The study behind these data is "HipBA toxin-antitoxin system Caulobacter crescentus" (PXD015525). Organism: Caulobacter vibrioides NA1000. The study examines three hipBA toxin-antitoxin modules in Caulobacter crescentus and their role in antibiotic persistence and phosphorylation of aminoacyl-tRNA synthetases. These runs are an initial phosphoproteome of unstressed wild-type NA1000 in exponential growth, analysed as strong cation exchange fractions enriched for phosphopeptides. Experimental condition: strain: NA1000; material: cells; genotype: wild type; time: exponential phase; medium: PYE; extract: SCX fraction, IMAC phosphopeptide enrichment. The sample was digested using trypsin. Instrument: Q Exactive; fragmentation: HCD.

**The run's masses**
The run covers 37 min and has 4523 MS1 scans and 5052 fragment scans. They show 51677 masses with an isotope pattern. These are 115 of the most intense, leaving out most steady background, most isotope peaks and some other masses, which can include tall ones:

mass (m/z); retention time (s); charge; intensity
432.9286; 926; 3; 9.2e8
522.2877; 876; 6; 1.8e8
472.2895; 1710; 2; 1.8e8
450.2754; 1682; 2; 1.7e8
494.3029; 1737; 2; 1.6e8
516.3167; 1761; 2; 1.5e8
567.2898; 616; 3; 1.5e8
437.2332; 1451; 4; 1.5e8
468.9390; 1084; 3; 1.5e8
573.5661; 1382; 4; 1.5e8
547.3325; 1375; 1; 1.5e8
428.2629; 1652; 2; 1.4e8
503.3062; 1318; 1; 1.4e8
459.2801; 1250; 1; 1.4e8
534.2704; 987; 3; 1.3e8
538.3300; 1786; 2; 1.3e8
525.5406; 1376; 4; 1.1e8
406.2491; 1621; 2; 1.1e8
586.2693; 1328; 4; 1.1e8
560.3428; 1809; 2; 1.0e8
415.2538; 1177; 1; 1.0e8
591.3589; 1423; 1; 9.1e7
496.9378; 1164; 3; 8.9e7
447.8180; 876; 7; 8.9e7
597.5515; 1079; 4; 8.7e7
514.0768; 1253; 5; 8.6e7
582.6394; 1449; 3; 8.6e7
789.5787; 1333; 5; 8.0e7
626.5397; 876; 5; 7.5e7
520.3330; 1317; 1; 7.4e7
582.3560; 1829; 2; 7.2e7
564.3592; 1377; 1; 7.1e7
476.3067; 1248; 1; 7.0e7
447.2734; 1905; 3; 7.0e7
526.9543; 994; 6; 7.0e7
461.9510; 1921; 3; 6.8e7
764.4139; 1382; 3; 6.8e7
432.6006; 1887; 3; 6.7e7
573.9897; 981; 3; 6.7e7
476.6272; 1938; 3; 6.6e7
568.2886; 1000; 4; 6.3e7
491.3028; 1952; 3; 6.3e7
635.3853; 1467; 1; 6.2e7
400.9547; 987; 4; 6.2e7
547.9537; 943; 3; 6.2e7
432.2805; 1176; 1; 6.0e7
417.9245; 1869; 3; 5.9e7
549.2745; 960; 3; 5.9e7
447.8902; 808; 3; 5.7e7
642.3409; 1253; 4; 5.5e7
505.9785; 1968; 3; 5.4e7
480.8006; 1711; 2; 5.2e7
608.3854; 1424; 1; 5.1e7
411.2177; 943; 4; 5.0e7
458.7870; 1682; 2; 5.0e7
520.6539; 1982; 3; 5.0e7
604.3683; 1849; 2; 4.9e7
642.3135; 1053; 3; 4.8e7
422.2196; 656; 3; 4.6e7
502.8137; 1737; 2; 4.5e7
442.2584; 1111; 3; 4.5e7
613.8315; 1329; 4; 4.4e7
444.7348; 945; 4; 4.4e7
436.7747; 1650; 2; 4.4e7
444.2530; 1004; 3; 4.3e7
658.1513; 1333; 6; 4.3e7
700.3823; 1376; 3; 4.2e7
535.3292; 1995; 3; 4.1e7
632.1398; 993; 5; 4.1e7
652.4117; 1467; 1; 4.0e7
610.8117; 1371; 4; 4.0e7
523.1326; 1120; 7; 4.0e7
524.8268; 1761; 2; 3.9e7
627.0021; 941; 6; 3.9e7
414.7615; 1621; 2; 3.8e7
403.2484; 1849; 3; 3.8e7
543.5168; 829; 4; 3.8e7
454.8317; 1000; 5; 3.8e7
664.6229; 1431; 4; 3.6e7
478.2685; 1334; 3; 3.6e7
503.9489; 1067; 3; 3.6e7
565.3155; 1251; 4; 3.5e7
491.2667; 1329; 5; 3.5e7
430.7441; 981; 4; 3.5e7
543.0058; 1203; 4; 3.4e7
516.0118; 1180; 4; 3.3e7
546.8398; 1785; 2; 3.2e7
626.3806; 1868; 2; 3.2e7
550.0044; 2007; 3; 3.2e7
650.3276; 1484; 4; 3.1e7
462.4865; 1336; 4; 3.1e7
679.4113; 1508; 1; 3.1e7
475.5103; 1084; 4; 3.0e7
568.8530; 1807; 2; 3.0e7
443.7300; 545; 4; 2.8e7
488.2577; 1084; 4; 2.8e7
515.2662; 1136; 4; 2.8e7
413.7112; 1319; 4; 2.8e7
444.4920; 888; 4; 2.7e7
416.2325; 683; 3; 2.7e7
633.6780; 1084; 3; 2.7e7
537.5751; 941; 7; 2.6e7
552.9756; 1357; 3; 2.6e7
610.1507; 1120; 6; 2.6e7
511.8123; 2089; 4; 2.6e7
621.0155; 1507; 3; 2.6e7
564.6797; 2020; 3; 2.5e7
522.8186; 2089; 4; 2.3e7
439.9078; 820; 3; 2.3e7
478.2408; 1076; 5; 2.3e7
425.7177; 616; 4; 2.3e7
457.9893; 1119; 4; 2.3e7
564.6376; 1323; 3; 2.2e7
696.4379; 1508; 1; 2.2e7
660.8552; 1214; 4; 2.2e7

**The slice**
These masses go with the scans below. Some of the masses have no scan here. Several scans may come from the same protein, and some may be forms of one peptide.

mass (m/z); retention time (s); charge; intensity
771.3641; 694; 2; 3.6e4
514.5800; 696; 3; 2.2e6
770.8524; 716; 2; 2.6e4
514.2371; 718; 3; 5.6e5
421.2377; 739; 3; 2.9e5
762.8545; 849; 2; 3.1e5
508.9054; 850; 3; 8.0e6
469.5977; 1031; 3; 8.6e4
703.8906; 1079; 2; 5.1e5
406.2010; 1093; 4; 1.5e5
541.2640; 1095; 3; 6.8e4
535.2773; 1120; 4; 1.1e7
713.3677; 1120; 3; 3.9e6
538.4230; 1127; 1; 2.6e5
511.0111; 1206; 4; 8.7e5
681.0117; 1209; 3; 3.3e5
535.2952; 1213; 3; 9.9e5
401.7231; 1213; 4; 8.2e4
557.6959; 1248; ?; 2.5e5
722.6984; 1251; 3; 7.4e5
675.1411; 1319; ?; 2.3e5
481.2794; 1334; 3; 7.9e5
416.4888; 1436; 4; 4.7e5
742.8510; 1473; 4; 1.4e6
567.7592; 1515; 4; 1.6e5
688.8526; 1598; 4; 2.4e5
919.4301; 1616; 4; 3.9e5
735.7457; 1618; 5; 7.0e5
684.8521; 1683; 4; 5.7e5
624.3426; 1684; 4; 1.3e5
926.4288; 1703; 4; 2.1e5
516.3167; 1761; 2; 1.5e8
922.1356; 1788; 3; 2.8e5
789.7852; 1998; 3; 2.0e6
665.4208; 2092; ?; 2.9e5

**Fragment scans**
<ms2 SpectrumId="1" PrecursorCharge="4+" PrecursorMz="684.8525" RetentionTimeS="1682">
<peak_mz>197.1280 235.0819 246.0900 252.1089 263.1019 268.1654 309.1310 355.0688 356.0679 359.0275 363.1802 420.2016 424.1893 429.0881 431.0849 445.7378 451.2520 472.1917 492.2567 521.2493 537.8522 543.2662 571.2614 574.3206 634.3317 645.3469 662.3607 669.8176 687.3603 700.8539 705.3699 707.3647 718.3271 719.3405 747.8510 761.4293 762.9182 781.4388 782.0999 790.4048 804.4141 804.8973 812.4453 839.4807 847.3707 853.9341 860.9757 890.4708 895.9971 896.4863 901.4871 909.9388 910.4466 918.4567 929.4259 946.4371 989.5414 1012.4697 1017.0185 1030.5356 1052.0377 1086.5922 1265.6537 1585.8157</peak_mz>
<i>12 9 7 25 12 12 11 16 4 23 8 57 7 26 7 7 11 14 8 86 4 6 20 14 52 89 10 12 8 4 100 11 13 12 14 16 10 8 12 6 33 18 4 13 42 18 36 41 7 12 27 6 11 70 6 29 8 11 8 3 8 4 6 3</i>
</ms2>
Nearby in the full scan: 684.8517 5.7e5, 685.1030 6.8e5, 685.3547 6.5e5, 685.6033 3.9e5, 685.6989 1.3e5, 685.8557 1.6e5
Assigned peaks:
- y3, 363.1802
- y4, 420.2016
- y5, 521.2493
- y6, 634.3317
- y7, 705.3699
- y9, 901.4871
- y9++, 451.2520
- y10, 1030.5356
- b2, 252.1089
- b3, 309.1310
- b4, 472.1917
- b5, 571.2614
- b6, 718.3271
- b7, 847.3707
- b7++, 424.1893
- b8, 946.4371
- b12++, 669.8176
- b13++, 719.3405
- b14++, 747.8510
- b15++, 804.4141
- b16++, 853.9341
- b17++, 918.4567
- b20++, 1052.0377
- y7-H2O, 687.3603
- b2-NH3, 235.0819
- b8-NH3, 929.4259
- b17-NH3++, 909.9388
- a5, 543.2662
- internal VP, 197.1280
- internal GMG, 246.0900
- internal PVA, 268.1654
- internal PSAHV, 492.2567
- b17-NH3++ iso1, 910.4466
Potential peptides:
#1 NHGYVFEVPSAHVGLVEPVALTGMGR (0.99)
Protein: dTDP-glucose 4,6-dehydratase (CCNA_01439, A0A0H3C7C2)

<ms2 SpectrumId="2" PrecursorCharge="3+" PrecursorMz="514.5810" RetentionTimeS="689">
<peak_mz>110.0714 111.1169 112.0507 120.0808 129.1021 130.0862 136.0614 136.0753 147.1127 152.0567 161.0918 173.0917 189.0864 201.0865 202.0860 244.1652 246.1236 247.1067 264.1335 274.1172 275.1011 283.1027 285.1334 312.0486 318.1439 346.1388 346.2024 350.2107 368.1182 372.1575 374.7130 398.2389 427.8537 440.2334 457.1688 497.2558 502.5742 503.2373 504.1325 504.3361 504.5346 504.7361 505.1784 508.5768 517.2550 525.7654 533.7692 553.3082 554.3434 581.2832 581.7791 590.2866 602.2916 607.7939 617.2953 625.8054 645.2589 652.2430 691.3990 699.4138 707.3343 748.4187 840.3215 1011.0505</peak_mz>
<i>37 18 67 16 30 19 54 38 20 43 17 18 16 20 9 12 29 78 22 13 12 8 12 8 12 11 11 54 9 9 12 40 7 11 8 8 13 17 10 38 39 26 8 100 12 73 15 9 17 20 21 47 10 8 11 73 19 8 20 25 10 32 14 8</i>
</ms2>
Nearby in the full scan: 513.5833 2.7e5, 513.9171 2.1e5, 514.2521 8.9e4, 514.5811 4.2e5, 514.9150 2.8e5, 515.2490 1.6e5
Assigned peaks:
- y1, 147.1127
- y2, 244.1652
- y4, 398.2389
- y5, 554.3434
- y6, 691.3990
- y6++, 346.2024
- y7, 748.4187
- y7++, 374.7130
- y8++, 440.2334
- y9++, 497.2558
- y10++, 525.7654
- y11++, 590.2866
- y12++, 625.8054
- y13++, 707.3343
- y1-H2O, 129.1021
- y1-NH3, 130.0862
- y10-NH3++, 517.2550
- y11-H2O++, 581.2832
- y11-NH3++, 581.7791
- y12-NH3++, 617.2953
- b2-H2O, 274.1172
- b2-NH3, 275.1011
- b3-NH3, 346.1388
- b6-H2O, 645.2589
- a2, 264.1335
- precursor-H2O+++, 508.5768
- internal AE-CO, 173.0917
- internal AE, 201.0865
- imm(H), 110.0714
- imm(Y), 136.0753
Potential peptides:
#1 QYAEGNMGHRPGPK (0.99)
Protein: Glutamine synthetase (glnA, A0A0H3C9D7)

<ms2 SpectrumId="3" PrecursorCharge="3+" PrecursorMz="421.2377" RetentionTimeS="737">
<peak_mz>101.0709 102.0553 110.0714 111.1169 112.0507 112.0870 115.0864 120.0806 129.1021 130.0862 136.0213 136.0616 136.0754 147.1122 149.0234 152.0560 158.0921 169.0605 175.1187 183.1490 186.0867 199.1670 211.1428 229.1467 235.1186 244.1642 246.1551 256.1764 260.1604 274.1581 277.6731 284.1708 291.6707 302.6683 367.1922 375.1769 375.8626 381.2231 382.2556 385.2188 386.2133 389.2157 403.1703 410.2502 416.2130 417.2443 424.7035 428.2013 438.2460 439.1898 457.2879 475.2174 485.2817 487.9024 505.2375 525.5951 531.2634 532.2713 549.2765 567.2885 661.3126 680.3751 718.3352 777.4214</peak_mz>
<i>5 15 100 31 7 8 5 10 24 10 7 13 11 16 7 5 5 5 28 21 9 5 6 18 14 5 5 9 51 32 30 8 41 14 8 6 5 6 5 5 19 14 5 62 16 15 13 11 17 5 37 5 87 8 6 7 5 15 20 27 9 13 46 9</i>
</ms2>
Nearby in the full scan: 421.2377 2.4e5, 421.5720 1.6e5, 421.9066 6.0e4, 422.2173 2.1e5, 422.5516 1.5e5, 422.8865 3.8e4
Assigned peaks:
- y1, 147.1122
- y2, 284.1708
- y3, 381.2231
- y4, 438.2460
- y5, 567.2885
- y6, 680.3751
- y7, 777.4214
- y7++, 389.2157
- b4, 386.2133
- b5, 485.2817
- b6++, 291.6707
- y1-H2O, 129.1021
- y1-NH3, 130.0862
- y5-H2O, 549.2765
- a5, 457.2879
- imm(E), 102.0553
- imm(H), 110.0714
- imm(R-NH3), 112.0870
Potential peptides:
#1 ARTGVPIEGPHK (0.99)
Protein: Zn-dependent hydrolase, glyoxalase II family (CCNA_01241, A0A0H3C7G9)
Likely also present: RVPGHGEDLER (3+), giving y1 175.1187, b2 256.1764, b4 410.2502, y3 417.2443, y4 532.2713, y5 661.3126, y6 718.3352

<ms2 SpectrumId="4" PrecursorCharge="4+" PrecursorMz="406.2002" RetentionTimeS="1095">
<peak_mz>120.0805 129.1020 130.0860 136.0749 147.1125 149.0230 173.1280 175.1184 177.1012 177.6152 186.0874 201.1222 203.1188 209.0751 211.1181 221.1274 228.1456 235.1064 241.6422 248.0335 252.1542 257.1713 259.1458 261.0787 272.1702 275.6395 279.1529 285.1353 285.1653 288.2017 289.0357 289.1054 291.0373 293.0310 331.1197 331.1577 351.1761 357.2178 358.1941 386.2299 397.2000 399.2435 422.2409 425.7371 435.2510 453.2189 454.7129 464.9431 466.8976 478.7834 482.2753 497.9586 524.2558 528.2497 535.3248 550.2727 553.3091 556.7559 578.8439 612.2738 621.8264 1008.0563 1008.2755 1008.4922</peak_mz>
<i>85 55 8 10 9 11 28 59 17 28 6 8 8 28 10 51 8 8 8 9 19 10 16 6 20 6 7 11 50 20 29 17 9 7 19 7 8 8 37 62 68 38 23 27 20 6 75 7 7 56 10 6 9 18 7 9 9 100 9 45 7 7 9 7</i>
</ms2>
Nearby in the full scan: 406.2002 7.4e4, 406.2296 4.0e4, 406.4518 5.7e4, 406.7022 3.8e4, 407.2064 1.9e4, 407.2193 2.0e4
Assigned peaks:
- y1, 175.1184
- y4++, 259.1458
- y6++, 397.2000
- y7++, 454.7129
- y8++, 528.2497
- y9++, 556.7559
- b2, 228.1456
- b3, 285.1653
- y10-NH3++, 612.2738
- b2-NH3, 211.1181
- b6-NH3, 550.2727
- b6-NH3++, 275.6395
- a3, 257.1713
- imm(F), 120.0805
Potential peptides:
#1 ARGPQGFDFERADR (0.99)
Protein: Beta-xylanase (xynA1, A0A0H3CAY5)

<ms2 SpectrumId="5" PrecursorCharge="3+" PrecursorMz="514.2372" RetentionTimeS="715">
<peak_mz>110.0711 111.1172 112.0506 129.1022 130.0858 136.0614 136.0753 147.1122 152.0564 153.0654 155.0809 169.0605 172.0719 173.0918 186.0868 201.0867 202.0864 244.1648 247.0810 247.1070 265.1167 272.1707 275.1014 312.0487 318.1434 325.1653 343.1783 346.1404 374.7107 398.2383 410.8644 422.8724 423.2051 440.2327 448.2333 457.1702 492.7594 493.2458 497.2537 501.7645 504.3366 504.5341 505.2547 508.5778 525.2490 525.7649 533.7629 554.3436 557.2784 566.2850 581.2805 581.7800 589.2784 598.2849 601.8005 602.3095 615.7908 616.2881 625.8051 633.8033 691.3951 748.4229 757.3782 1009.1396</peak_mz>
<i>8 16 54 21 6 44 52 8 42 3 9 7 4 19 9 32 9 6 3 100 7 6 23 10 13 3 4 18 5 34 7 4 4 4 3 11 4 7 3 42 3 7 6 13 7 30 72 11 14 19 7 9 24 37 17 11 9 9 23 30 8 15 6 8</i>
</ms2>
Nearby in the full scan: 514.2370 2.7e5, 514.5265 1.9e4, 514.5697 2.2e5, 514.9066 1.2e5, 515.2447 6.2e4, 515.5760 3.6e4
Against scan 2, this peptide measures about 1.03 Da lighter. Shared peaks include scan 2's y1, y2, y4, y5, y6, y7 and y7++.
Assigned peaks:
- y1, 147.1122
- y2, 244.1648
- y4, 398.2383
- y5, 554.3436
- y6, 691.3951
- y7, 748.4229
- y7++, 374.7107
- y8++, 448.2333
- y9++, 505.2547
- y10++, 533.7629
- y11++, 598.2849
- y12++, 633.8033
- y12+++, 422.8724
- b2, 275.1014
- b3, 346.1404
- y1-H2O, 129.1022
- y1-NH3, 130.0858
- y10-CH4SO++, 501.7645
- y10-NH3++, 525.2490
- y11-CH4SO++, 566.2850
- y11-H2O++, 589.2784
- y12-CH4SO++, 601.8005
- b4-H2O, 457.1702
- a2, 247.1070
- a3, 318.1434
- internal PG, 155.0809
- internal GN, 172.0719
- internal AE-CO, 173.0918
- internal AE, 201.0867
- imm(H), 110.0711
- imm(Y), 136.0753
- y12+++ iso1, 423.2051
Potential peptides:
#1 (-17.03)-QYAEGNM(+15.99)GHRPGPK (0.99)
Protein: Glutamine synthetase (glnA, A0A0H3C9D7)

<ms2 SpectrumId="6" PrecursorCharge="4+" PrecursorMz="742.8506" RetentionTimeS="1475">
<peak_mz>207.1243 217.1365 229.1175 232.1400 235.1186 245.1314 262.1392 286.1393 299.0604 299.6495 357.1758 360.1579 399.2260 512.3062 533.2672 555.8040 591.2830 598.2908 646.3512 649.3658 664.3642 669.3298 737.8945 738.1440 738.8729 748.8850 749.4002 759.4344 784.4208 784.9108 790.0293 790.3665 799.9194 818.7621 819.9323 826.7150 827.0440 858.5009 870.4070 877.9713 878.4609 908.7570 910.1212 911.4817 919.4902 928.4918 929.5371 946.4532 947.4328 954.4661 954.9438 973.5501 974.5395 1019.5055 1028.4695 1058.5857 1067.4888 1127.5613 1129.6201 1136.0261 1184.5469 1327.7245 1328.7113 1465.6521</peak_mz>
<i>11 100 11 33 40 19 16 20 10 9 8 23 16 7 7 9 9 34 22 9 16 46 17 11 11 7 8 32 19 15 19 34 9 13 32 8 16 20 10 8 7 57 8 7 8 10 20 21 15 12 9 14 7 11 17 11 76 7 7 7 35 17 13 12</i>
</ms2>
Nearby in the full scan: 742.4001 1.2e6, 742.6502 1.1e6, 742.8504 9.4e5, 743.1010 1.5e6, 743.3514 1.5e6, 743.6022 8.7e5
Assigned peaks:
- y2, 232.1400
- y6, 598.2908
- y6++, 299.6495
- y7, 669.3298
- y19++, 1067.4888
- y20++, 1136.0261
- y21++, 1184.5469
- y21+++, 790.0293
- y23+++, 870.4070
- y24+++, 908.7570
- y25+++, 946.4532
- b2, 245.1314
- b3, 360.1579
- a2, 217.1365
- internal PH-CO, 207.1243
- internal LD, 229.1175
- internal PH, 235.1186
- internal DLQ, 357.1758
- y21+++ iso1, 790.3665
Potential peptides:
#1 MLDLQPHPEGGWYRQTFQDAPGPDGR (0.90)
Protein: Cupin superfamily protein (CCNA_00552, A0A0H3C403)

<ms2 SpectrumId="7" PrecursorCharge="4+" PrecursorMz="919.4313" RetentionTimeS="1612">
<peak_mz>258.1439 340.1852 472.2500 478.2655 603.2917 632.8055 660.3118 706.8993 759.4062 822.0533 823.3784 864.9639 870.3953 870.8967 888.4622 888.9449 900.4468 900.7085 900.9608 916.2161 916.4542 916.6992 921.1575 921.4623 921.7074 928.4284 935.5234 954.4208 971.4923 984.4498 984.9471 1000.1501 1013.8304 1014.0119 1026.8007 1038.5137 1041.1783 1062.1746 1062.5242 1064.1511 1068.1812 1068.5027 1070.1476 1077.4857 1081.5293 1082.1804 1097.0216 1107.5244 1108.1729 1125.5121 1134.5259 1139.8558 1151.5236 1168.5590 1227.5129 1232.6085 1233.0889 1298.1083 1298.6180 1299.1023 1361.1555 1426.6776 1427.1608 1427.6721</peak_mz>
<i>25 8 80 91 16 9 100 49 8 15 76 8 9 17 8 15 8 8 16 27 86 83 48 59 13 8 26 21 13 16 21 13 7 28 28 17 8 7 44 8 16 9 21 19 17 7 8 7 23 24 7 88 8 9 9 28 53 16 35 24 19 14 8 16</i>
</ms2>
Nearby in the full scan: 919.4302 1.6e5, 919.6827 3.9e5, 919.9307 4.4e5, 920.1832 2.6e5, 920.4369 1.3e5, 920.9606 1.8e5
Assigned peaks:
- y4, 472.2500
- y5, 603.2917
- y6, 660.3118
- y7, 823.3784
- y8, 954.4208
- y11, 1227.5129
- y15++, 870.3953
- y17++, 984.4498
- y18++, 1077.4857
- y26+++, 1026.8007
- y28+++, 1107.5244
- y29+++, 1139.8558
- b3, 258.1439
- b9, 888.4622
- b24++, 1361.1555
- b25++, 1426.6776
- b28+++, 1068.5027
- internal PIE, 340.1852
- y15++ iso1, 870.8967
- y17++ iso1, 984.9471
Potential peptides:
#1 TGVPIEGPHKDDQFWIDRIQDSGEMYGMPEAR (0.90)
Protein: Zn-dependent hydrolase, glyoxalase II family (CCNA_01241, A0A0H3C7G9)

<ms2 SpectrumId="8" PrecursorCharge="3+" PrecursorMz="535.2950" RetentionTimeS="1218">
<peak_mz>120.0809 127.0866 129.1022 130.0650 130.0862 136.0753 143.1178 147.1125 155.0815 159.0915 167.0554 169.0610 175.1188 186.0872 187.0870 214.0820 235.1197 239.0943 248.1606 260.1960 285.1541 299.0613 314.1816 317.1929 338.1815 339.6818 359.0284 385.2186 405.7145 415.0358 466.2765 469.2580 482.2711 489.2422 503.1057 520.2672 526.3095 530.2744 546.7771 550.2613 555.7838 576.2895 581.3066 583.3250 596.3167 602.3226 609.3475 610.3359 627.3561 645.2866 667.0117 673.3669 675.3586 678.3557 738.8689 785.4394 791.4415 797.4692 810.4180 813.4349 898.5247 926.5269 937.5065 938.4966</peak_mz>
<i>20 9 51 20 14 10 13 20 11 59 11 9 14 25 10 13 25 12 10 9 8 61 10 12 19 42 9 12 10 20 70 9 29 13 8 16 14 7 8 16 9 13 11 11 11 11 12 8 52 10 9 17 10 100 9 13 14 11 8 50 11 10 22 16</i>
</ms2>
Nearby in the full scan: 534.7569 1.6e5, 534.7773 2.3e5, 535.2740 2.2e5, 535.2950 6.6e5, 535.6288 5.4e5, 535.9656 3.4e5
Assigned peaks:
- y1, 147.1125
- y3, 466.2765
- y4, 581.3066
- y5, 678.3557
- y5++, 339.6818
- y6, 791.4415
- b4, 526.3095
- b5, 627.3561
- b5++, 314.1816
- b6, 813.4349
- b7, 926.5269
- y1-H2O, 129.1022
- y1-NH3, 130.0862
- b2-NH3++, 127.0866
- b5-H2O, 609.3475
- b5-NH3, 610.3359
- a6, 785.4394
- a7, 898.5247
- imm(Y), 136.0753
- imm(W), 159.0915
Potential peptides:
#1 RLQQTWLPDYRK (0.99)
Protein: Glutamate racemase (murI, A0A0H3CCL4)

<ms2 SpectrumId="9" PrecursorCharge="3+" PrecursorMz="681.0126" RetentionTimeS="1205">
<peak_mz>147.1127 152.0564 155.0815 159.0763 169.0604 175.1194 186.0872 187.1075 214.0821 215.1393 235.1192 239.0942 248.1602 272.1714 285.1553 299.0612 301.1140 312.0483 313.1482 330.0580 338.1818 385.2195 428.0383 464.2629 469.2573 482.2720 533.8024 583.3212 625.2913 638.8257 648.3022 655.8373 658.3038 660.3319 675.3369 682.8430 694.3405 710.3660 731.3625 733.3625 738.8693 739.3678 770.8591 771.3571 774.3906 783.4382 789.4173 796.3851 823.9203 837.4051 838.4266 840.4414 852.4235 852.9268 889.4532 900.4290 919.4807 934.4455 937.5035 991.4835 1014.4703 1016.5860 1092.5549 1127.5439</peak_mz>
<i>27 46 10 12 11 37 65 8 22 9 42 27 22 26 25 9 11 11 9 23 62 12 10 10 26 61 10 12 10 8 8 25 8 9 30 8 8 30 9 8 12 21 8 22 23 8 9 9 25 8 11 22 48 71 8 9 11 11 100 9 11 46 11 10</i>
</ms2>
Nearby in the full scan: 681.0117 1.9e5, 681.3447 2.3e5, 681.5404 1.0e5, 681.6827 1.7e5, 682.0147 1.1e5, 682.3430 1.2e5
Assigned peaks:
- y1, 175.1194
- y2, 338.1818
- y5, 625.2913
- y5++, 313.1482
- y7, 900.4290
- y8, 1014.4703
- y9, 1127.5439
- b15++, 852.4235
- y16-NH3++, 934.4455
- precursor-NH3+++, 675.3369
- b15++ iso1, 852.9268
Potential peptides:
#1 RDRVSQATLNQFSAEYR (0.90)
Protein: TonB-dependent receptor (CCNA_00210, A0A0H3C4Q2)

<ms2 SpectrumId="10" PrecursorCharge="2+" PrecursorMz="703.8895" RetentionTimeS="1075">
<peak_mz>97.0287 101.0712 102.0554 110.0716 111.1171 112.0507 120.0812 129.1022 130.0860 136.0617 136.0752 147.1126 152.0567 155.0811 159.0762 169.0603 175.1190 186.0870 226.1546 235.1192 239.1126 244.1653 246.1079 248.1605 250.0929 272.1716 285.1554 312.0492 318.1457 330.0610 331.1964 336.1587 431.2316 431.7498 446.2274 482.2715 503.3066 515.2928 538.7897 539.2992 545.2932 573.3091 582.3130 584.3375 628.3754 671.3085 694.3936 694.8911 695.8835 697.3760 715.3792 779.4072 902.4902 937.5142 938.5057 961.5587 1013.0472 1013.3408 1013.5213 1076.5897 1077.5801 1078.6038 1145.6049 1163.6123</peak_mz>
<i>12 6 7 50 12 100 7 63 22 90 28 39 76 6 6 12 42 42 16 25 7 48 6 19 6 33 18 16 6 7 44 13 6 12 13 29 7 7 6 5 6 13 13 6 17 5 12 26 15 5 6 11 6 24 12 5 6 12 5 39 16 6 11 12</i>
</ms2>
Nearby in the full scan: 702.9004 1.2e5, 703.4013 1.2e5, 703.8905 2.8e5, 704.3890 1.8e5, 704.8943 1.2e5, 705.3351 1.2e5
Assigned peaks:
- y1, 147.1126
- y2, 244.1653
- y3, 331.1964
- y4, 446.2274
- y5, 545.2932
- y7, 779.4072
- b2, 159.0762
- b3, 246.1079
- b5, 515.2928
- b6, 628.3754
- b8++, 431.7498
- b9, 961.5587
- b10, 1076.5897
- b10++, 538.7897
- b11, 1163.6123
- b11++, 582.3130
- y1-H2O, 129.1022
- y1-NH3, 130.0860
- y2-H2O, 226.1546
- b11-H2O, 1145.6049
- b11-H2O++, 573.3091
- precursor-H2O++, 694.8911
- imm(H), 110.0716
Potential peptides:
#1 SASIRIPHVDSPK (0.99)
Protein: Glutamine synthetase (glnA, A0A0H3C9D7)

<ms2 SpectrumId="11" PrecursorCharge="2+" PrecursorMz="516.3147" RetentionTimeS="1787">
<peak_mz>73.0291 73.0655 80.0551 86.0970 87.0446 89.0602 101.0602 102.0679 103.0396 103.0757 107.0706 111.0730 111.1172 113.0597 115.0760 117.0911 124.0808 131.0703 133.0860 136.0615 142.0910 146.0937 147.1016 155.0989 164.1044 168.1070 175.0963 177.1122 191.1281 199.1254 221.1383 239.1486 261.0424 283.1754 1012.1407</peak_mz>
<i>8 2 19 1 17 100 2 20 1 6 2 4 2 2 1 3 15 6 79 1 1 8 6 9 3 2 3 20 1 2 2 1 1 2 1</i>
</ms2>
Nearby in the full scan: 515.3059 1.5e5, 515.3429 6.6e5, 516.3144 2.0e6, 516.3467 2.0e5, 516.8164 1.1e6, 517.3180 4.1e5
Assigned peaks: nothing assigned
Potential peptides: no peptide assigned

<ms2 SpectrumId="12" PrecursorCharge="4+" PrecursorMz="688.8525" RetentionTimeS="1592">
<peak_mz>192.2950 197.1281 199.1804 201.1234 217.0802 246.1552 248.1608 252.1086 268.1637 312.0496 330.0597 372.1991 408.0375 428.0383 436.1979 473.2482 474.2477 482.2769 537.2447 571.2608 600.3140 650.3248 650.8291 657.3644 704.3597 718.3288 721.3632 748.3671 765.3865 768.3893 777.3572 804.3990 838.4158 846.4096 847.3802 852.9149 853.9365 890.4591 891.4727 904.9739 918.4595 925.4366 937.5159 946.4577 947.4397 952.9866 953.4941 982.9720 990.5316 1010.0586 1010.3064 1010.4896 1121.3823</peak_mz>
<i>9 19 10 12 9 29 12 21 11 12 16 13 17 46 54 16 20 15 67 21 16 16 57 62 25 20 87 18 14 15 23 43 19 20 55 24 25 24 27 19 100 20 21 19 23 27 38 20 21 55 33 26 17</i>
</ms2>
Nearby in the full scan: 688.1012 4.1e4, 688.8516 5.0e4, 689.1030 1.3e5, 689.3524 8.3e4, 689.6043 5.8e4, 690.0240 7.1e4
Relative to scan 1, this peptide measures about 16.00 Da heavier. Shared peaks include that scan's b2, b5, b6, b7, b15++, b16++ and b17++. Moved by the same mass: scan 1's y4 to 436.1979, y5 to 537.2447, y6 to 650.3248, y7 to 721.3632.
Assigned peaks:
- y4, 436.1979
- y5, 537.2447
- y6, 650.3248
- y7, 721.3632
- b2, 252.1086
- b5, 571.2608
- b6, 718.3288
- b7, 847.3802
- b15++, 804.3990
- b16++, 853.9365
- b17++, 918.4595
- y4-CH4SO, 372.1991
- y5-CH4SO, 473.2482
- y7-CH4SO, 657.3644
- internal PVA, 268.1637
Potential peptides:
#1 NHGYVFEVPSAHVGLVEPVALTGM(+15.99)GR (0.90)
Protein: dTDP-glucose 4,6-dehydratase (CCNA_01439, A0A0H3C7C2)

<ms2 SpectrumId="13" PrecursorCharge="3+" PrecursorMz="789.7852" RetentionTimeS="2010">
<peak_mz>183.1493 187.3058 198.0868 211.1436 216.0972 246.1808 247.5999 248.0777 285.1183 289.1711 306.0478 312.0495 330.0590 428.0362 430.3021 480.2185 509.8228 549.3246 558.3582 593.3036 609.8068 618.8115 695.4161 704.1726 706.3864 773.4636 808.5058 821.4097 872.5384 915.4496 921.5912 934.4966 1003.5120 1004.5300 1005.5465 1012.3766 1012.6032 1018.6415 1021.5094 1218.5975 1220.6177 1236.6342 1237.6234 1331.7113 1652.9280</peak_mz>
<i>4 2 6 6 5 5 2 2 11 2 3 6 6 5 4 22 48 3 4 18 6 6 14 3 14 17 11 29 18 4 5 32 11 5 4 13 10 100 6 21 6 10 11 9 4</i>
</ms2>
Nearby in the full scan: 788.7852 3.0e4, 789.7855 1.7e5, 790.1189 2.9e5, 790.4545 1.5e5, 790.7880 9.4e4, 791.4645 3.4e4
Assigned peaks:
- y2, 246.1808
- y4, 430.3021
- y5, 558.3582
- y6, 695.4161
- y7, 808.5058
- y8, 921.5912
- y9, 1018.6415
- y9++, 509.8228
- b4, 480.2185
- b5, 593.3036
- b6, 706.3864
- b7, 821.4097
- b8, 934.4966
- b11, 1236.6342
- b11++, 618.8115
- b9-H2O, 1003.5120
- b11-H2O, 1218.5975
- b11-H2O++, 609.8068
- b12-H2O, 1331.7113
- internal IP-CO, 183.1493
- internal SQ-H2O, 198.0868
- internal IP, 211.1436
- internal SQ, 216.0972
Potential peptides:
#1 (+27.99)-SNIHIIDLSQSIPLLHQALVK (0.80)
Protein: Small ribosomal subunit protein uS2 (rpsB, B8GWS3), if the peptide is right

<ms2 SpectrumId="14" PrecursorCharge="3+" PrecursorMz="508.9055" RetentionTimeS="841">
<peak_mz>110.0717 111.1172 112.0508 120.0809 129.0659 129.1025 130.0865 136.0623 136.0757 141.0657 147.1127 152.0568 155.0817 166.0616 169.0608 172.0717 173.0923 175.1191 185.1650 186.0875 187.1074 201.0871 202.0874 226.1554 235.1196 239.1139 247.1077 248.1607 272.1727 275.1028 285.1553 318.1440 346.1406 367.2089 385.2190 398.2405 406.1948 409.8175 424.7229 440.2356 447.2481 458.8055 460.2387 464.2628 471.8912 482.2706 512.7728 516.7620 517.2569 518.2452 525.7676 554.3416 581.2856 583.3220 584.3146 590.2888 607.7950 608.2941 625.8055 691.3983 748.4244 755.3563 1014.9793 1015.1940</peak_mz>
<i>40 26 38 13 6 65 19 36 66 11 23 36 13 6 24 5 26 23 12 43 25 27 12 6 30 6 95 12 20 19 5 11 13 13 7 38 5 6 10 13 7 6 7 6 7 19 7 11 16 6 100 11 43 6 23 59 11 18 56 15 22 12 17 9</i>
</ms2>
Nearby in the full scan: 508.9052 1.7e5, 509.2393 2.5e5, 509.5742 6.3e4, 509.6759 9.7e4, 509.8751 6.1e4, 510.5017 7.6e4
Compared with scan 5, this peptide measures about 16.00 Da lighter. The peaks in common include scan 5's b2, b3, y1, y4, y5, y6 and y7. Shifted by that mass, divided by the ion's charge: scan 5's y8++ to 440.2356, y10++ to 525.7676, y11++ to 590.2888, y12++ to 625.8055.
Assigned peaks:
- y1, 147.1127
- y4, 398.2405
- y5, 554.3416
- y6, 691.3983
- y7, 748.4244
- y8++, 440.2356
- y10++, 525.7676
- y11++, 590.2888
- y12++, 625.8055
- b2, 275.1028
- b3, 346.1406
- y1-H2O, 129.1025
- y1-NH3, 130.0865
- y2-H2O, 226.1554
- y10-NH3++, 517.2569
- y11-H2O++, 581.2856
- a2, 247.1077
- a3, 318.1440
- internal PG, 155.0817
- internal GN, 172.0717
- internal AE-CO, 173.0923
- internal AE, 201.0871
- imm(H), 110.0717
- imm(Y), 136.0757
Potential peptides:
#1 (-17.03)-QYAEGNMGHRPGPK (0.99)
Protein: Glutamine synthetase (glnA, A0A0H3C9D7)

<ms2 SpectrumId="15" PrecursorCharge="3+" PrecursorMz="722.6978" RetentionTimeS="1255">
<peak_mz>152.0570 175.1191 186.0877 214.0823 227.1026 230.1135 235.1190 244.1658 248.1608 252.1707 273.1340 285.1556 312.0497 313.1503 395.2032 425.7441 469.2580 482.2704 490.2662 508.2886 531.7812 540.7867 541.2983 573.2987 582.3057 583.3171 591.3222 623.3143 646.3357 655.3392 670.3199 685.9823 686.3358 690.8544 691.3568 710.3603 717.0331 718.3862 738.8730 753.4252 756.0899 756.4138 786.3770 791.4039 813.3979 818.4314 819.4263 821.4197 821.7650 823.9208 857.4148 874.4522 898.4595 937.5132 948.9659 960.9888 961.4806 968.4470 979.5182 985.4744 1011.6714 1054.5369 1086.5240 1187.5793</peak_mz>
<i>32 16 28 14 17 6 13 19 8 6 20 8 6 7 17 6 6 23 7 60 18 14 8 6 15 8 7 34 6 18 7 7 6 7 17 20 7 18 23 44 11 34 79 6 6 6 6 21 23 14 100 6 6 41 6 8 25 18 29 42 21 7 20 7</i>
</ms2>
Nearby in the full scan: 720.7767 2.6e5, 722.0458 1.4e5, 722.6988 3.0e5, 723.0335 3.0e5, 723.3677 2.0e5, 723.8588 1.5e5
Assigned peaks:
- y1, 175.1191
- y3, 395.2032
- y4, 508.2886
- y5, 623.3143
- y6, 786.3770
- y7, 857.4148
- y8, 985.4744
- y9, 1086.5240
- y10, 1187.5793
- y16++, 948.9659
- b6, 753.4252
- b7++, 425.7441
- b8, 979.5182
- b8++, 490.2662
- b9++, 540.7867
- b11++, 655.3392
- b12++, 690.8544
- y8-NH3, 968.4470
- b2-H2O, 252.1707
- b9-H2O++, 531.7812
- b10-H2O++, 582.3057
- b11-H2O++, 646.3357
- precursor-NH3+++, 717.0331
- internal PE, 227.1026
- internal TQ, 230.1135
Potential peptides:
#1 (+27.99)-KLTRPEPETTQAYDLGYR (0.85)
#2 K(+27.99)LTRPEPETTQAYDLGYR (0.05)
Same sequence; the site is what is uncertain.
Protein: TonB-dependent receptor (CCNA_00210, A0A0H3C4Q2)

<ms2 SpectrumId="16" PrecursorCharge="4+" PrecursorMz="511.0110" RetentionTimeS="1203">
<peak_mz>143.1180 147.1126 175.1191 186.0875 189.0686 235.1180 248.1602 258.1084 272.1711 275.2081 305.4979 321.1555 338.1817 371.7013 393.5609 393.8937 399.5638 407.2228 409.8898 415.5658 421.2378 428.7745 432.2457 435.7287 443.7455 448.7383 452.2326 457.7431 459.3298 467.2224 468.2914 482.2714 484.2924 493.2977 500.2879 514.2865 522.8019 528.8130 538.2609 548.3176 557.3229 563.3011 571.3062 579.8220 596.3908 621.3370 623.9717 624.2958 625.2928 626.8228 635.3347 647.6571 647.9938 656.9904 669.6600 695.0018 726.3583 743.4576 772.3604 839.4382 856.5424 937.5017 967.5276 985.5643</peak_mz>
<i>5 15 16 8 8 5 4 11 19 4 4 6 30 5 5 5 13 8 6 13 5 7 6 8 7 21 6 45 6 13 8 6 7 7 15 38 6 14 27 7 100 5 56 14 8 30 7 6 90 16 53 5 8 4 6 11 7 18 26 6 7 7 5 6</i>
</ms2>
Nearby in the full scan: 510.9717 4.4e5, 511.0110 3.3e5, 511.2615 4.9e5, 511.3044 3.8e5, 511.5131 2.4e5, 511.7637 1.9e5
The same neutral mass as scan 9, at another charge and at about the same time. Shared peaks include that scan's y1, y2 and y5.
Assigned peaks:
- y1, 175.1191
- y2, 338.1817
- y3, 467.2224
- y4, 538.2609
- y5, 625.2928
- y6, 772.3604
- b6++, 371.7013
- b7++, 407.2228
- b8++, 457.7431
- b8+++, 305.4979
- b9++, 514.2865
- b10++, 571.3062
- b11++, 635.3347
- y2-NH3, 321.1555
- b8-H2O++, 448.7383
- b11-NH3++, 626.8228
Potential peptides:
#1 RDRVSQATLNQFSAEYR (0.99)
Protein: TonB-dependent receptor (CCNA_00210, A0A0H3C4Q2)

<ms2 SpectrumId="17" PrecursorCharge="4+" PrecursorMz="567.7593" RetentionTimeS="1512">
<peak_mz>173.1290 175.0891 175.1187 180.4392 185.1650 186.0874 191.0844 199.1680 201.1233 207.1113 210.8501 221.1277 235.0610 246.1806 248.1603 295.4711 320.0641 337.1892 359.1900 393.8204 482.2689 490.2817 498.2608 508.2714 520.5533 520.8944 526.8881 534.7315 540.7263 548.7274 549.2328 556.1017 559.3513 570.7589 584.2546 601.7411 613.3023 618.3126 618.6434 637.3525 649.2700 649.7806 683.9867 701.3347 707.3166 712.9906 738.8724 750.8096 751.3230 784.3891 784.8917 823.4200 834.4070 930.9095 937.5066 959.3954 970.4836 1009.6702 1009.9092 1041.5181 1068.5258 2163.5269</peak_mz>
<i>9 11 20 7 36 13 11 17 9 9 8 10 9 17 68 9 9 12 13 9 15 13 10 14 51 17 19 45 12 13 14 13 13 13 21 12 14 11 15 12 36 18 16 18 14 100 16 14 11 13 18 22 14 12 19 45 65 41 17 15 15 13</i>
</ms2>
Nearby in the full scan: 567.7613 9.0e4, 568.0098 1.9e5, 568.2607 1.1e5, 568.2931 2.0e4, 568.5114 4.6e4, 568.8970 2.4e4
Assigned peaks:
- y2, 248.1603
- y4, 490.2817
- y5, 637.3525
- y7, 823.4200
- y8, 970.4836
- y9, 1041.5181
- y18+++, 683.9867
- y19+++, 712.9906
- b12++, 649.7806
- y3-H2O, 359.1900
- a2, 191.0844
Potential peptides:
#1 MSGNGREWGDHAFGEFLETK (0.90)
Protein: Aldehyde dehydrogenase (CCNA_00424, A0A0H3C6U9)

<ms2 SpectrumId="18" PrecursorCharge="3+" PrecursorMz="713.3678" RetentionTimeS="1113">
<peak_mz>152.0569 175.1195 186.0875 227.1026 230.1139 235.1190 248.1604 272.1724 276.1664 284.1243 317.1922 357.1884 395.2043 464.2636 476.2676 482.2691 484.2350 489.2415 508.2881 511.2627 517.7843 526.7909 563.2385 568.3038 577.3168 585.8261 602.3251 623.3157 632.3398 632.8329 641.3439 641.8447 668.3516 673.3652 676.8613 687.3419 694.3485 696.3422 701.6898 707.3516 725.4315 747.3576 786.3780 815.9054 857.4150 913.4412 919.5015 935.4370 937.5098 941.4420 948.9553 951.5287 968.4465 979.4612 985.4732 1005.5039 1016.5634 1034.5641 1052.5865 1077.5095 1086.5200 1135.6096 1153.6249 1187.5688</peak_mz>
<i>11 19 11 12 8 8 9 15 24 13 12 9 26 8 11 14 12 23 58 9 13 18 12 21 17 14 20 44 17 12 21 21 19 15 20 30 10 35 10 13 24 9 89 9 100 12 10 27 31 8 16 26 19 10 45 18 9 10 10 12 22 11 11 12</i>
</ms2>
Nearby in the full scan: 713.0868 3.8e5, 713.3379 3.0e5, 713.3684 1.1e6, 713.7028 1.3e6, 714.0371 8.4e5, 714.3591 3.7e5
Against scan 15, the neutral mass is about 27.99 Da lighter. The peaks in common include that scan's y4, y5, y6, y7, y8, y9, y10 and y16++. Shifted by that mass, divided by the ion's charge: scan 15's b6 to 725.4315, b8 to 951.5287, b8++ to 476.2676, b9++ to 526.7909, b11++ to 641.3439.
Assigned peaks:
- y1, 175.1195
- y3, 395.2043
- y4, 508.2881
- y5, 623.3157
- y6, 786.3780
- y7, 857.4150
- y8, 985.4732
- y9, 1086.5200
- y10, 1187.5688
- y16++, 948.9553
- y17++, 1005.5039
- b6, 725.4315
- b8, 951.5287
- b8++, 476.2676
- b9++, 526.7909
- b10, 1153.6249
- b10++, 577.3168
- b11++, 641.3439
- b12++, 676.8613
- b14++, 815.9054
- y8-NH3, 968.4465
- y8-H2O++, 484.2350
- b9-H2O, 1034.5641
- b9-H2O++, 517.7843
- b10-H2O, 1135.6096
- b10-H2O++, 568.3038
- b11-H2O++, 632.3398
- b11-NH3++, 632.8329
- b12-NH3++, 668.3516
- internal PE, 227.1026
- internal TQ, 230.1139
- b11++ iso1, 641.8447
Potential peptides:
#1 KLTRPEPETTQAYDLGYR (0.99)
Protein: TonB-dependent receptor (CCNA_00210, A0A0H3C4Q2)

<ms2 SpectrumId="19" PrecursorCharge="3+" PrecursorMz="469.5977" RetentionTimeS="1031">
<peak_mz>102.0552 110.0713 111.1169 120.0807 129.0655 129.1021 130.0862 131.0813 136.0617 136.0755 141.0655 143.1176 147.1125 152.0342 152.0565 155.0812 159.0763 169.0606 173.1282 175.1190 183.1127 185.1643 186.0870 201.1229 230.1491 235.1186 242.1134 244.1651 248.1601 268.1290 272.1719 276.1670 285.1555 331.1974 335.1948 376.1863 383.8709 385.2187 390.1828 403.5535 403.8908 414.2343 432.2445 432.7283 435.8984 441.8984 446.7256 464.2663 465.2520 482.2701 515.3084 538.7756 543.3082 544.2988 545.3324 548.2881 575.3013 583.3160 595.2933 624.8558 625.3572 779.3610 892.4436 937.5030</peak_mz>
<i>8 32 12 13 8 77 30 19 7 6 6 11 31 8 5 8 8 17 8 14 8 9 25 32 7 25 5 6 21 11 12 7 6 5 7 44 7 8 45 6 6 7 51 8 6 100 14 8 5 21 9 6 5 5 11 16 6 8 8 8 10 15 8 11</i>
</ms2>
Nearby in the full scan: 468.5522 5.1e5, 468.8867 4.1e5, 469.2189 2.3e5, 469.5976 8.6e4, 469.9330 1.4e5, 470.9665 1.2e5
The same neutral mass as scan 10, at another charge. Recurring here: scan 10's b2, y1, y2 and y3.
Assigned peaks:
- y1, 147.1125
- y2, 244.1651
- y3, 331.1974
- y11++, 624.8558
- b2, 159.0763
- y1-H2O, 129.1021
- y1-NH3, 130.0862
- b2-H2O, 141.0655
- a2, 131.0813
- imm(H), 110.0713
- y11++ iso1, 625.3572
Potential peptides:
#1 SASIRIPHVDSPK (0.90)
Protein: Glutamine synthetase (glnA, A0A0H3C9D7)

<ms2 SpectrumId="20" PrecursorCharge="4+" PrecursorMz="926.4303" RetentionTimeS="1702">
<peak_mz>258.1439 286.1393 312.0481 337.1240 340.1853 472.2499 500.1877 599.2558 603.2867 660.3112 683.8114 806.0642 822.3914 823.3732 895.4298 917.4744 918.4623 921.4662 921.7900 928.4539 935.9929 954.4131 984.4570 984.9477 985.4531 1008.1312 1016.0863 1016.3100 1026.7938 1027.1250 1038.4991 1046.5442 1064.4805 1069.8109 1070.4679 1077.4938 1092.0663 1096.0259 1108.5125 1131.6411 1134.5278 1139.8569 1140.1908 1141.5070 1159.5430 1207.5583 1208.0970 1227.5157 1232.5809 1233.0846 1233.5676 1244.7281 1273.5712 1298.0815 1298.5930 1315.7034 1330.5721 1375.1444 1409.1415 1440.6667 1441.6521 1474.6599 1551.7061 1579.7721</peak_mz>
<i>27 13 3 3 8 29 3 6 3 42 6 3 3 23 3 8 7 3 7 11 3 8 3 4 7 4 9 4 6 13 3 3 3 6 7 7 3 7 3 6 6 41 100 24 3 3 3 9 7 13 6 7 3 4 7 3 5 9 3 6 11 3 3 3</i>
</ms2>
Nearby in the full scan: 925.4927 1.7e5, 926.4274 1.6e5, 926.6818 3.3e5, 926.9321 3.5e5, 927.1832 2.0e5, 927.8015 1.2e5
Assigned peaks: nothing assigned
Potential peptides: no peptide assigned

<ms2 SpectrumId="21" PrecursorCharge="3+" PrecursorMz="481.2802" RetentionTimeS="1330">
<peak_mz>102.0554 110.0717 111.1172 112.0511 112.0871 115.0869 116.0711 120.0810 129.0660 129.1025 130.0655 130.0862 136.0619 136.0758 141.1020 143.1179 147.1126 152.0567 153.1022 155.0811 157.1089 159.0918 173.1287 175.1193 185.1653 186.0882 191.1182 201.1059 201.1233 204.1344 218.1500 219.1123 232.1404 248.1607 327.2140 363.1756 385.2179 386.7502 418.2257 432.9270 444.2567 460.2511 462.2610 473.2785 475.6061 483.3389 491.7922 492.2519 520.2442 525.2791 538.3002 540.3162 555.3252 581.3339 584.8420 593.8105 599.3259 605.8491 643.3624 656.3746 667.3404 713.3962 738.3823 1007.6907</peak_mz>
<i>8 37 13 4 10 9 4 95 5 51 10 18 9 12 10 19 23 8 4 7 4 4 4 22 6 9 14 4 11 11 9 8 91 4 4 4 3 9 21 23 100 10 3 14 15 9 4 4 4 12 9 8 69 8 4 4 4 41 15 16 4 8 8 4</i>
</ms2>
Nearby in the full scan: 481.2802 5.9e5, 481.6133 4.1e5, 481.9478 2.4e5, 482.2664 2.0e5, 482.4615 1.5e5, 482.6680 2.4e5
Assigned peaks:
- y1, 175.1193
- y2, 232.1404
- y4, 460.2511
- y8++, 444.2567
- y12++, 643.3624
- b3, 327.2140
- b5, 555.3252
- b6, 656.3746
- b7, 713.3962
- b9++, 491.7922
- b11++, 605.8491
- y1-H2O, 157.1089
- y5-NH3, 599.3259
- y7-NH3++, 385.2179
- b5-NH3, 538.3002
- precursor-NH3+++, 475.6061
- imm(R-NH3), 112.0871
Potential peptides:
#1 RGILDTGLRIDGR (0.99)
Protein: Polyribonucleotide nucleotidyltransferase (pnp, B8GWZ0)

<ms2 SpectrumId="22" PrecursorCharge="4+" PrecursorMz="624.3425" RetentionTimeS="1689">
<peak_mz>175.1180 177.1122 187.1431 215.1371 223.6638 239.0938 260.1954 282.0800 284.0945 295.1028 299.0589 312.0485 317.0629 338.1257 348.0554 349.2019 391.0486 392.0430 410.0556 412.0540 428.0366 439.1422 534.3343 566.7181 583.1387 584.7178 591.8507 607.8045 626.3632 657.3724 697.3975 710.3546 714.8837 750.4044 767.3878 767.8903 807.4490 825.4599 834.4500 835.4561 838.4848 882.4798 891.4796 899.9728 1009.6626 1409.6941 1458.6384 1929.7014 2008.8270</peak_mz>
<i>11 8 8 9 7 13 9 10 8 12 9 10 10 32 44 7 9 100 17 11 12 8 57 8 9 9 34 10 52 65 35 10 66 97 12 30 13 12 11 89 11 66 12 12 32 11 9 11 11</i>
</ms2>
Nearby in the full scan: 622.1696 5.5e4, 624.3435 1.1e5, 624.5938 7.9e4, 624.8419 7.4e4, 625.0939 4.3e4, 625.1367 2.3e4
Assigned peaks:
- y1, 175.1180
- y9++, 534.3343
- y10++, 591.8507
- y11++, 657.3724
- y12++, 714.8837
- y13++, 750.4044
- y15++, 835.4561
- b5, 626.3632
- b6, 697.3975
- b6++, 349.2019
- b7, 825.4599
- b8, 882.4798
- y7-NH3, 838.4848
- b7-H2O, 807.4490
- b13-H2O, 1409.6941
- internal LT-CO, 187.1431
- internal LT, 215.1371
Potential peptides:
#1 LRLNEAQGLADMDVLTPVLNRR (0.90)
Protein: diguanylate cyclase (dgcA, A0A0H3CCZ8)

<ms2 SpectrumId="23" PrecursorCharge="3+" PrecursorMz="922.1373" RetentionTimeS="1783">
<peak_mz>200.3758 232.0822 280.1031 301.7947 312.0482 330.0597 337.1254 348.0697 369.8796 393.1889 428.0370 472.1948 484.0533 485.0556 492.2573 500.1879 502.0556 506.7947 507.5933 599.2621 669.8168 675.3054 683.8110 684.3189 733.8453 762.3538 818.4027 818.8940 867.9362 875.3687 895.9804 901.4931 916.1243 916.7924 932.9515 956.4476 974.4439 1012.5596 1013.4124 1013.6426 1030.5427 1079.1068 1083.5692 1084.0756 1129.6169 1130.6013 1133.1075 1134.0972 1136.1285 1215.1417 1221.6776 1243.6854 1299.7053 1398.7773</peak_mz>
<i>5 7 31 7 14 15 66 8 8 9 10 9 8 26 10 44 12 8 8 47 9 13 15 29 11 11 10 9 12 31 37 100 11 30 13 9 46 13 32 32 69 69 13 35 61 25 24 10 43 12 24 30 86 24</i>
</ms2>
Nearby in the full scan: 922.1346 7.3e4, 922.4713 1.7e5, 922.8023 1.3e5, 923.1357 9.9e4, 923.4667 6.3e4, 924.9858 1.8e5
Assigned peaks:
- y9, 901.4931
- y10, 1030.5427
- y11, 1129.6169
- y13, 1299.7053
- y14, 1398.7773
- y18++, 895.9804
- y21++, 1083.5692
- y22++, 1133.1075
- b2, 280.1031
- b3, 337.1254
- b4, 500.1879
- b5, 599.2621
- b7, 875.3687
- b8, 974.4439
- b12++, 683.8110
- b15++, 818.4027
- b16++, 867.9362
- b12-NH3++, 675.3054
- a4, 472.1948
- precursor-H2O+++, 916.1243
- internal PSAH, 393.1889
- internal PSAHV, 492.2573
Potential peptides:
#1 (+27.99)-NHGYVFEVPSAHVGLVEPVALTGMGR (0.40)
Protein: dTDP-glucose 4,6-dehydratase (CCNA_01439, A0A0H3C7C2), if the peptide is right

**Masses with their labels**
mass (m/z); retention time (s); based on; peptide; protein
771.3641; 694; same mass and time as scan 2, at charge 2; QYAEGNMGHRPGPK; glnA
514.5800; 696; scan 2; QYAEGNMGHRPGPK; glnA
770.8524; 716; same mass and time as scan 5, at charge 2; (-17.03)-QYAEGNM(+15.99)GHRPGPK; glnA
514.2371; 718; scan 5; (-17.03)-QYAEGNM(+15.99)GHRPGPK; glnA
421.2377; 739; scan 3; ARTGVPIEGPHK; Zn-dependent hydrolase, glyoxalase II family (A0A0H3C7G9)
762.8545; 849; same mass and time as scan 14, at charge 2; (-17.03)-QYAEGNMGHRPGPK; glnA
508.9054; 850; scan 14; (-17.03)-QYAEGNMGHRPGPK; glnA
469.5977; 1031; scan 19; SASIRIPHVDSPK; glnA
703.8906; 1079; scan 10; SASIRIPHVDSPK; glnA
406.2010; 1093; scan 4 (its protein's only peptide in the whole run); ARGPQGFDFERADR; xynA1 (rests on one peptide)
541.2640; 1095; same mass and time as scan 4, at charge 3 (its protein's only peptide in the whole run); ARGPQGFDFERADR; xynA1 (rests on one peptide)
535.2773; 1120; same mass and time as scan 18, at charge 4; KLTRPEPETTQAYDLGYR; TonB-dependent receptor (A0A0H3C4Q2)
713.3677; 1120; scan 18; KLTRPEPETTQAYDLGYR; TonB-dependent receptor (A0A0H3C4Q2)
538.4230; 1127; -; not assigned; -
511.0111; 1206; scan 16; RDRVSQATLNQFSAEYR; TonB-dependent receptor (A0A0H3C4Q2)
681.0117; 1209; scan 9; RDRVSQATLNQFSAEYR; TonB-dependent receptor (A0A0H3C4Q2)
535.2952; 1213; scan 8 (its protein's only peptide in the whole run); RLQQTWLPDYRK; murI (rests on one peptide)
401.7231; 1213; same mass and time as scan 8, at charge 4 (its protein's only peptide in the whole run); RLQQTWLPDYRK; murI (rests on one peptide)
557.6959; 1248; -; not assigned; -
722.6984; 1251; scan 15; (+27.99)-KLTRPEPETTQAYDLGYR (site uncertain); TonB-dependent receptor (A0A0H3C4Q2)
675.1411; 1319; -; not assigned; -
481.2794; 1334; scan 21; RGILDTGLRIDGR; pnp
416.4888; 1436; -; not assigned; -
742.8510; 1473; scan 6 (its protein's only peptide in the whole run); MLDLQPHPEGGWYRQTFQDAPGPDGR; Cupin superfamily protein (A0A0H3C403) (rests on one peptide)
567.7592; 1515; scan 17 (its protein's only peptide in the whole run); MSGNGREWGDHAFGEFLETK; Aldehyde dehydrogenase (A0A0H3C6U9) (rests on one peptide)
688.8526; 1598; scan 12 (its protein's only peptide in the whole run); NHGYVFEVPSAHVGLVEPVALTGM(+15.99)GR; dTDP-glucose 4,6-dehydratase (A0A0H3C7C2) (rests on one peptide)
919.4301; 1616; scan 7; TGVPIEGPHKDDQFWIDRIQDSGEMYGMPEAR; Zn-dependent hydrolase, glyoxalase II family (A0A0H3C7G9)
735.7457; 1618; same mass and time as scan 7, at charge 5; TGVPIEGPHKDDQFWIDRIQDSGEMYGMPEAR; Zn-dependent hydrolase, glyoxalase II family (A0A0H3C7G9)
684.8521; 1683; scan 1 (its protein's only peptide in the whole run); NHGYVFEVPSAHVGLVEPVALTGMGR; dTDP-glucose 4,6-dehydratase (A0A0H3C7C2) (rests on one peptide)
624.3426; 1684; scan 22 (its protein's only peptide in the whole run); LRLNEAQGLADMDVLTPVLNRR; dgcA (rests on one peptide)
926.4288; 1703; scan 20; not assigned; -
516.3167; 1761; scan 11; probably an ethoxylated polymer, in a series 44.026 Da apart in neutral mass; -
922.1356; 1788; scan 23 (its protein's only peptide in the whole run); (+27.99)-NHGYVFEVPSAHVGLVEPVALTGMGR (only a guess); dTDP-glucose 4,6-dehydratase (A0A0H3C7C2), if the peptide is right (rests on one peptide)
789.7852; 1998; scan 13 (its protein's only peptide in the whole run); (+27.99)-SNIHIIDLSQSIPLLHQALVK (uncertain); rpsB, if the peptide is right (rests on one peptide)
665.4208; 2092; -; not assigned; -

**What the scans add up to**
- Scans 2, 5, 10, 14 and 19: 2 peptides of Glutamine synthetase (glnA, A0A0H3C9D7). These scans cover residues 165-178 and 341-353 of its 469 residues.
- Scans 3 and 7: 2 peptides of Zn-dependent hydrolase, glyoxalase II family (CCNA_01241, A0A0H3C7G9). These scans cover residues 76-109 of its 238 residues.
- Scans 9, 15, 16 and 18: 2 peptides of TonB-dependent receptor (CCNA_00210, A0A0H3C4Q2). These scans cover residues 456-472 and 588-605 of its 803 residues.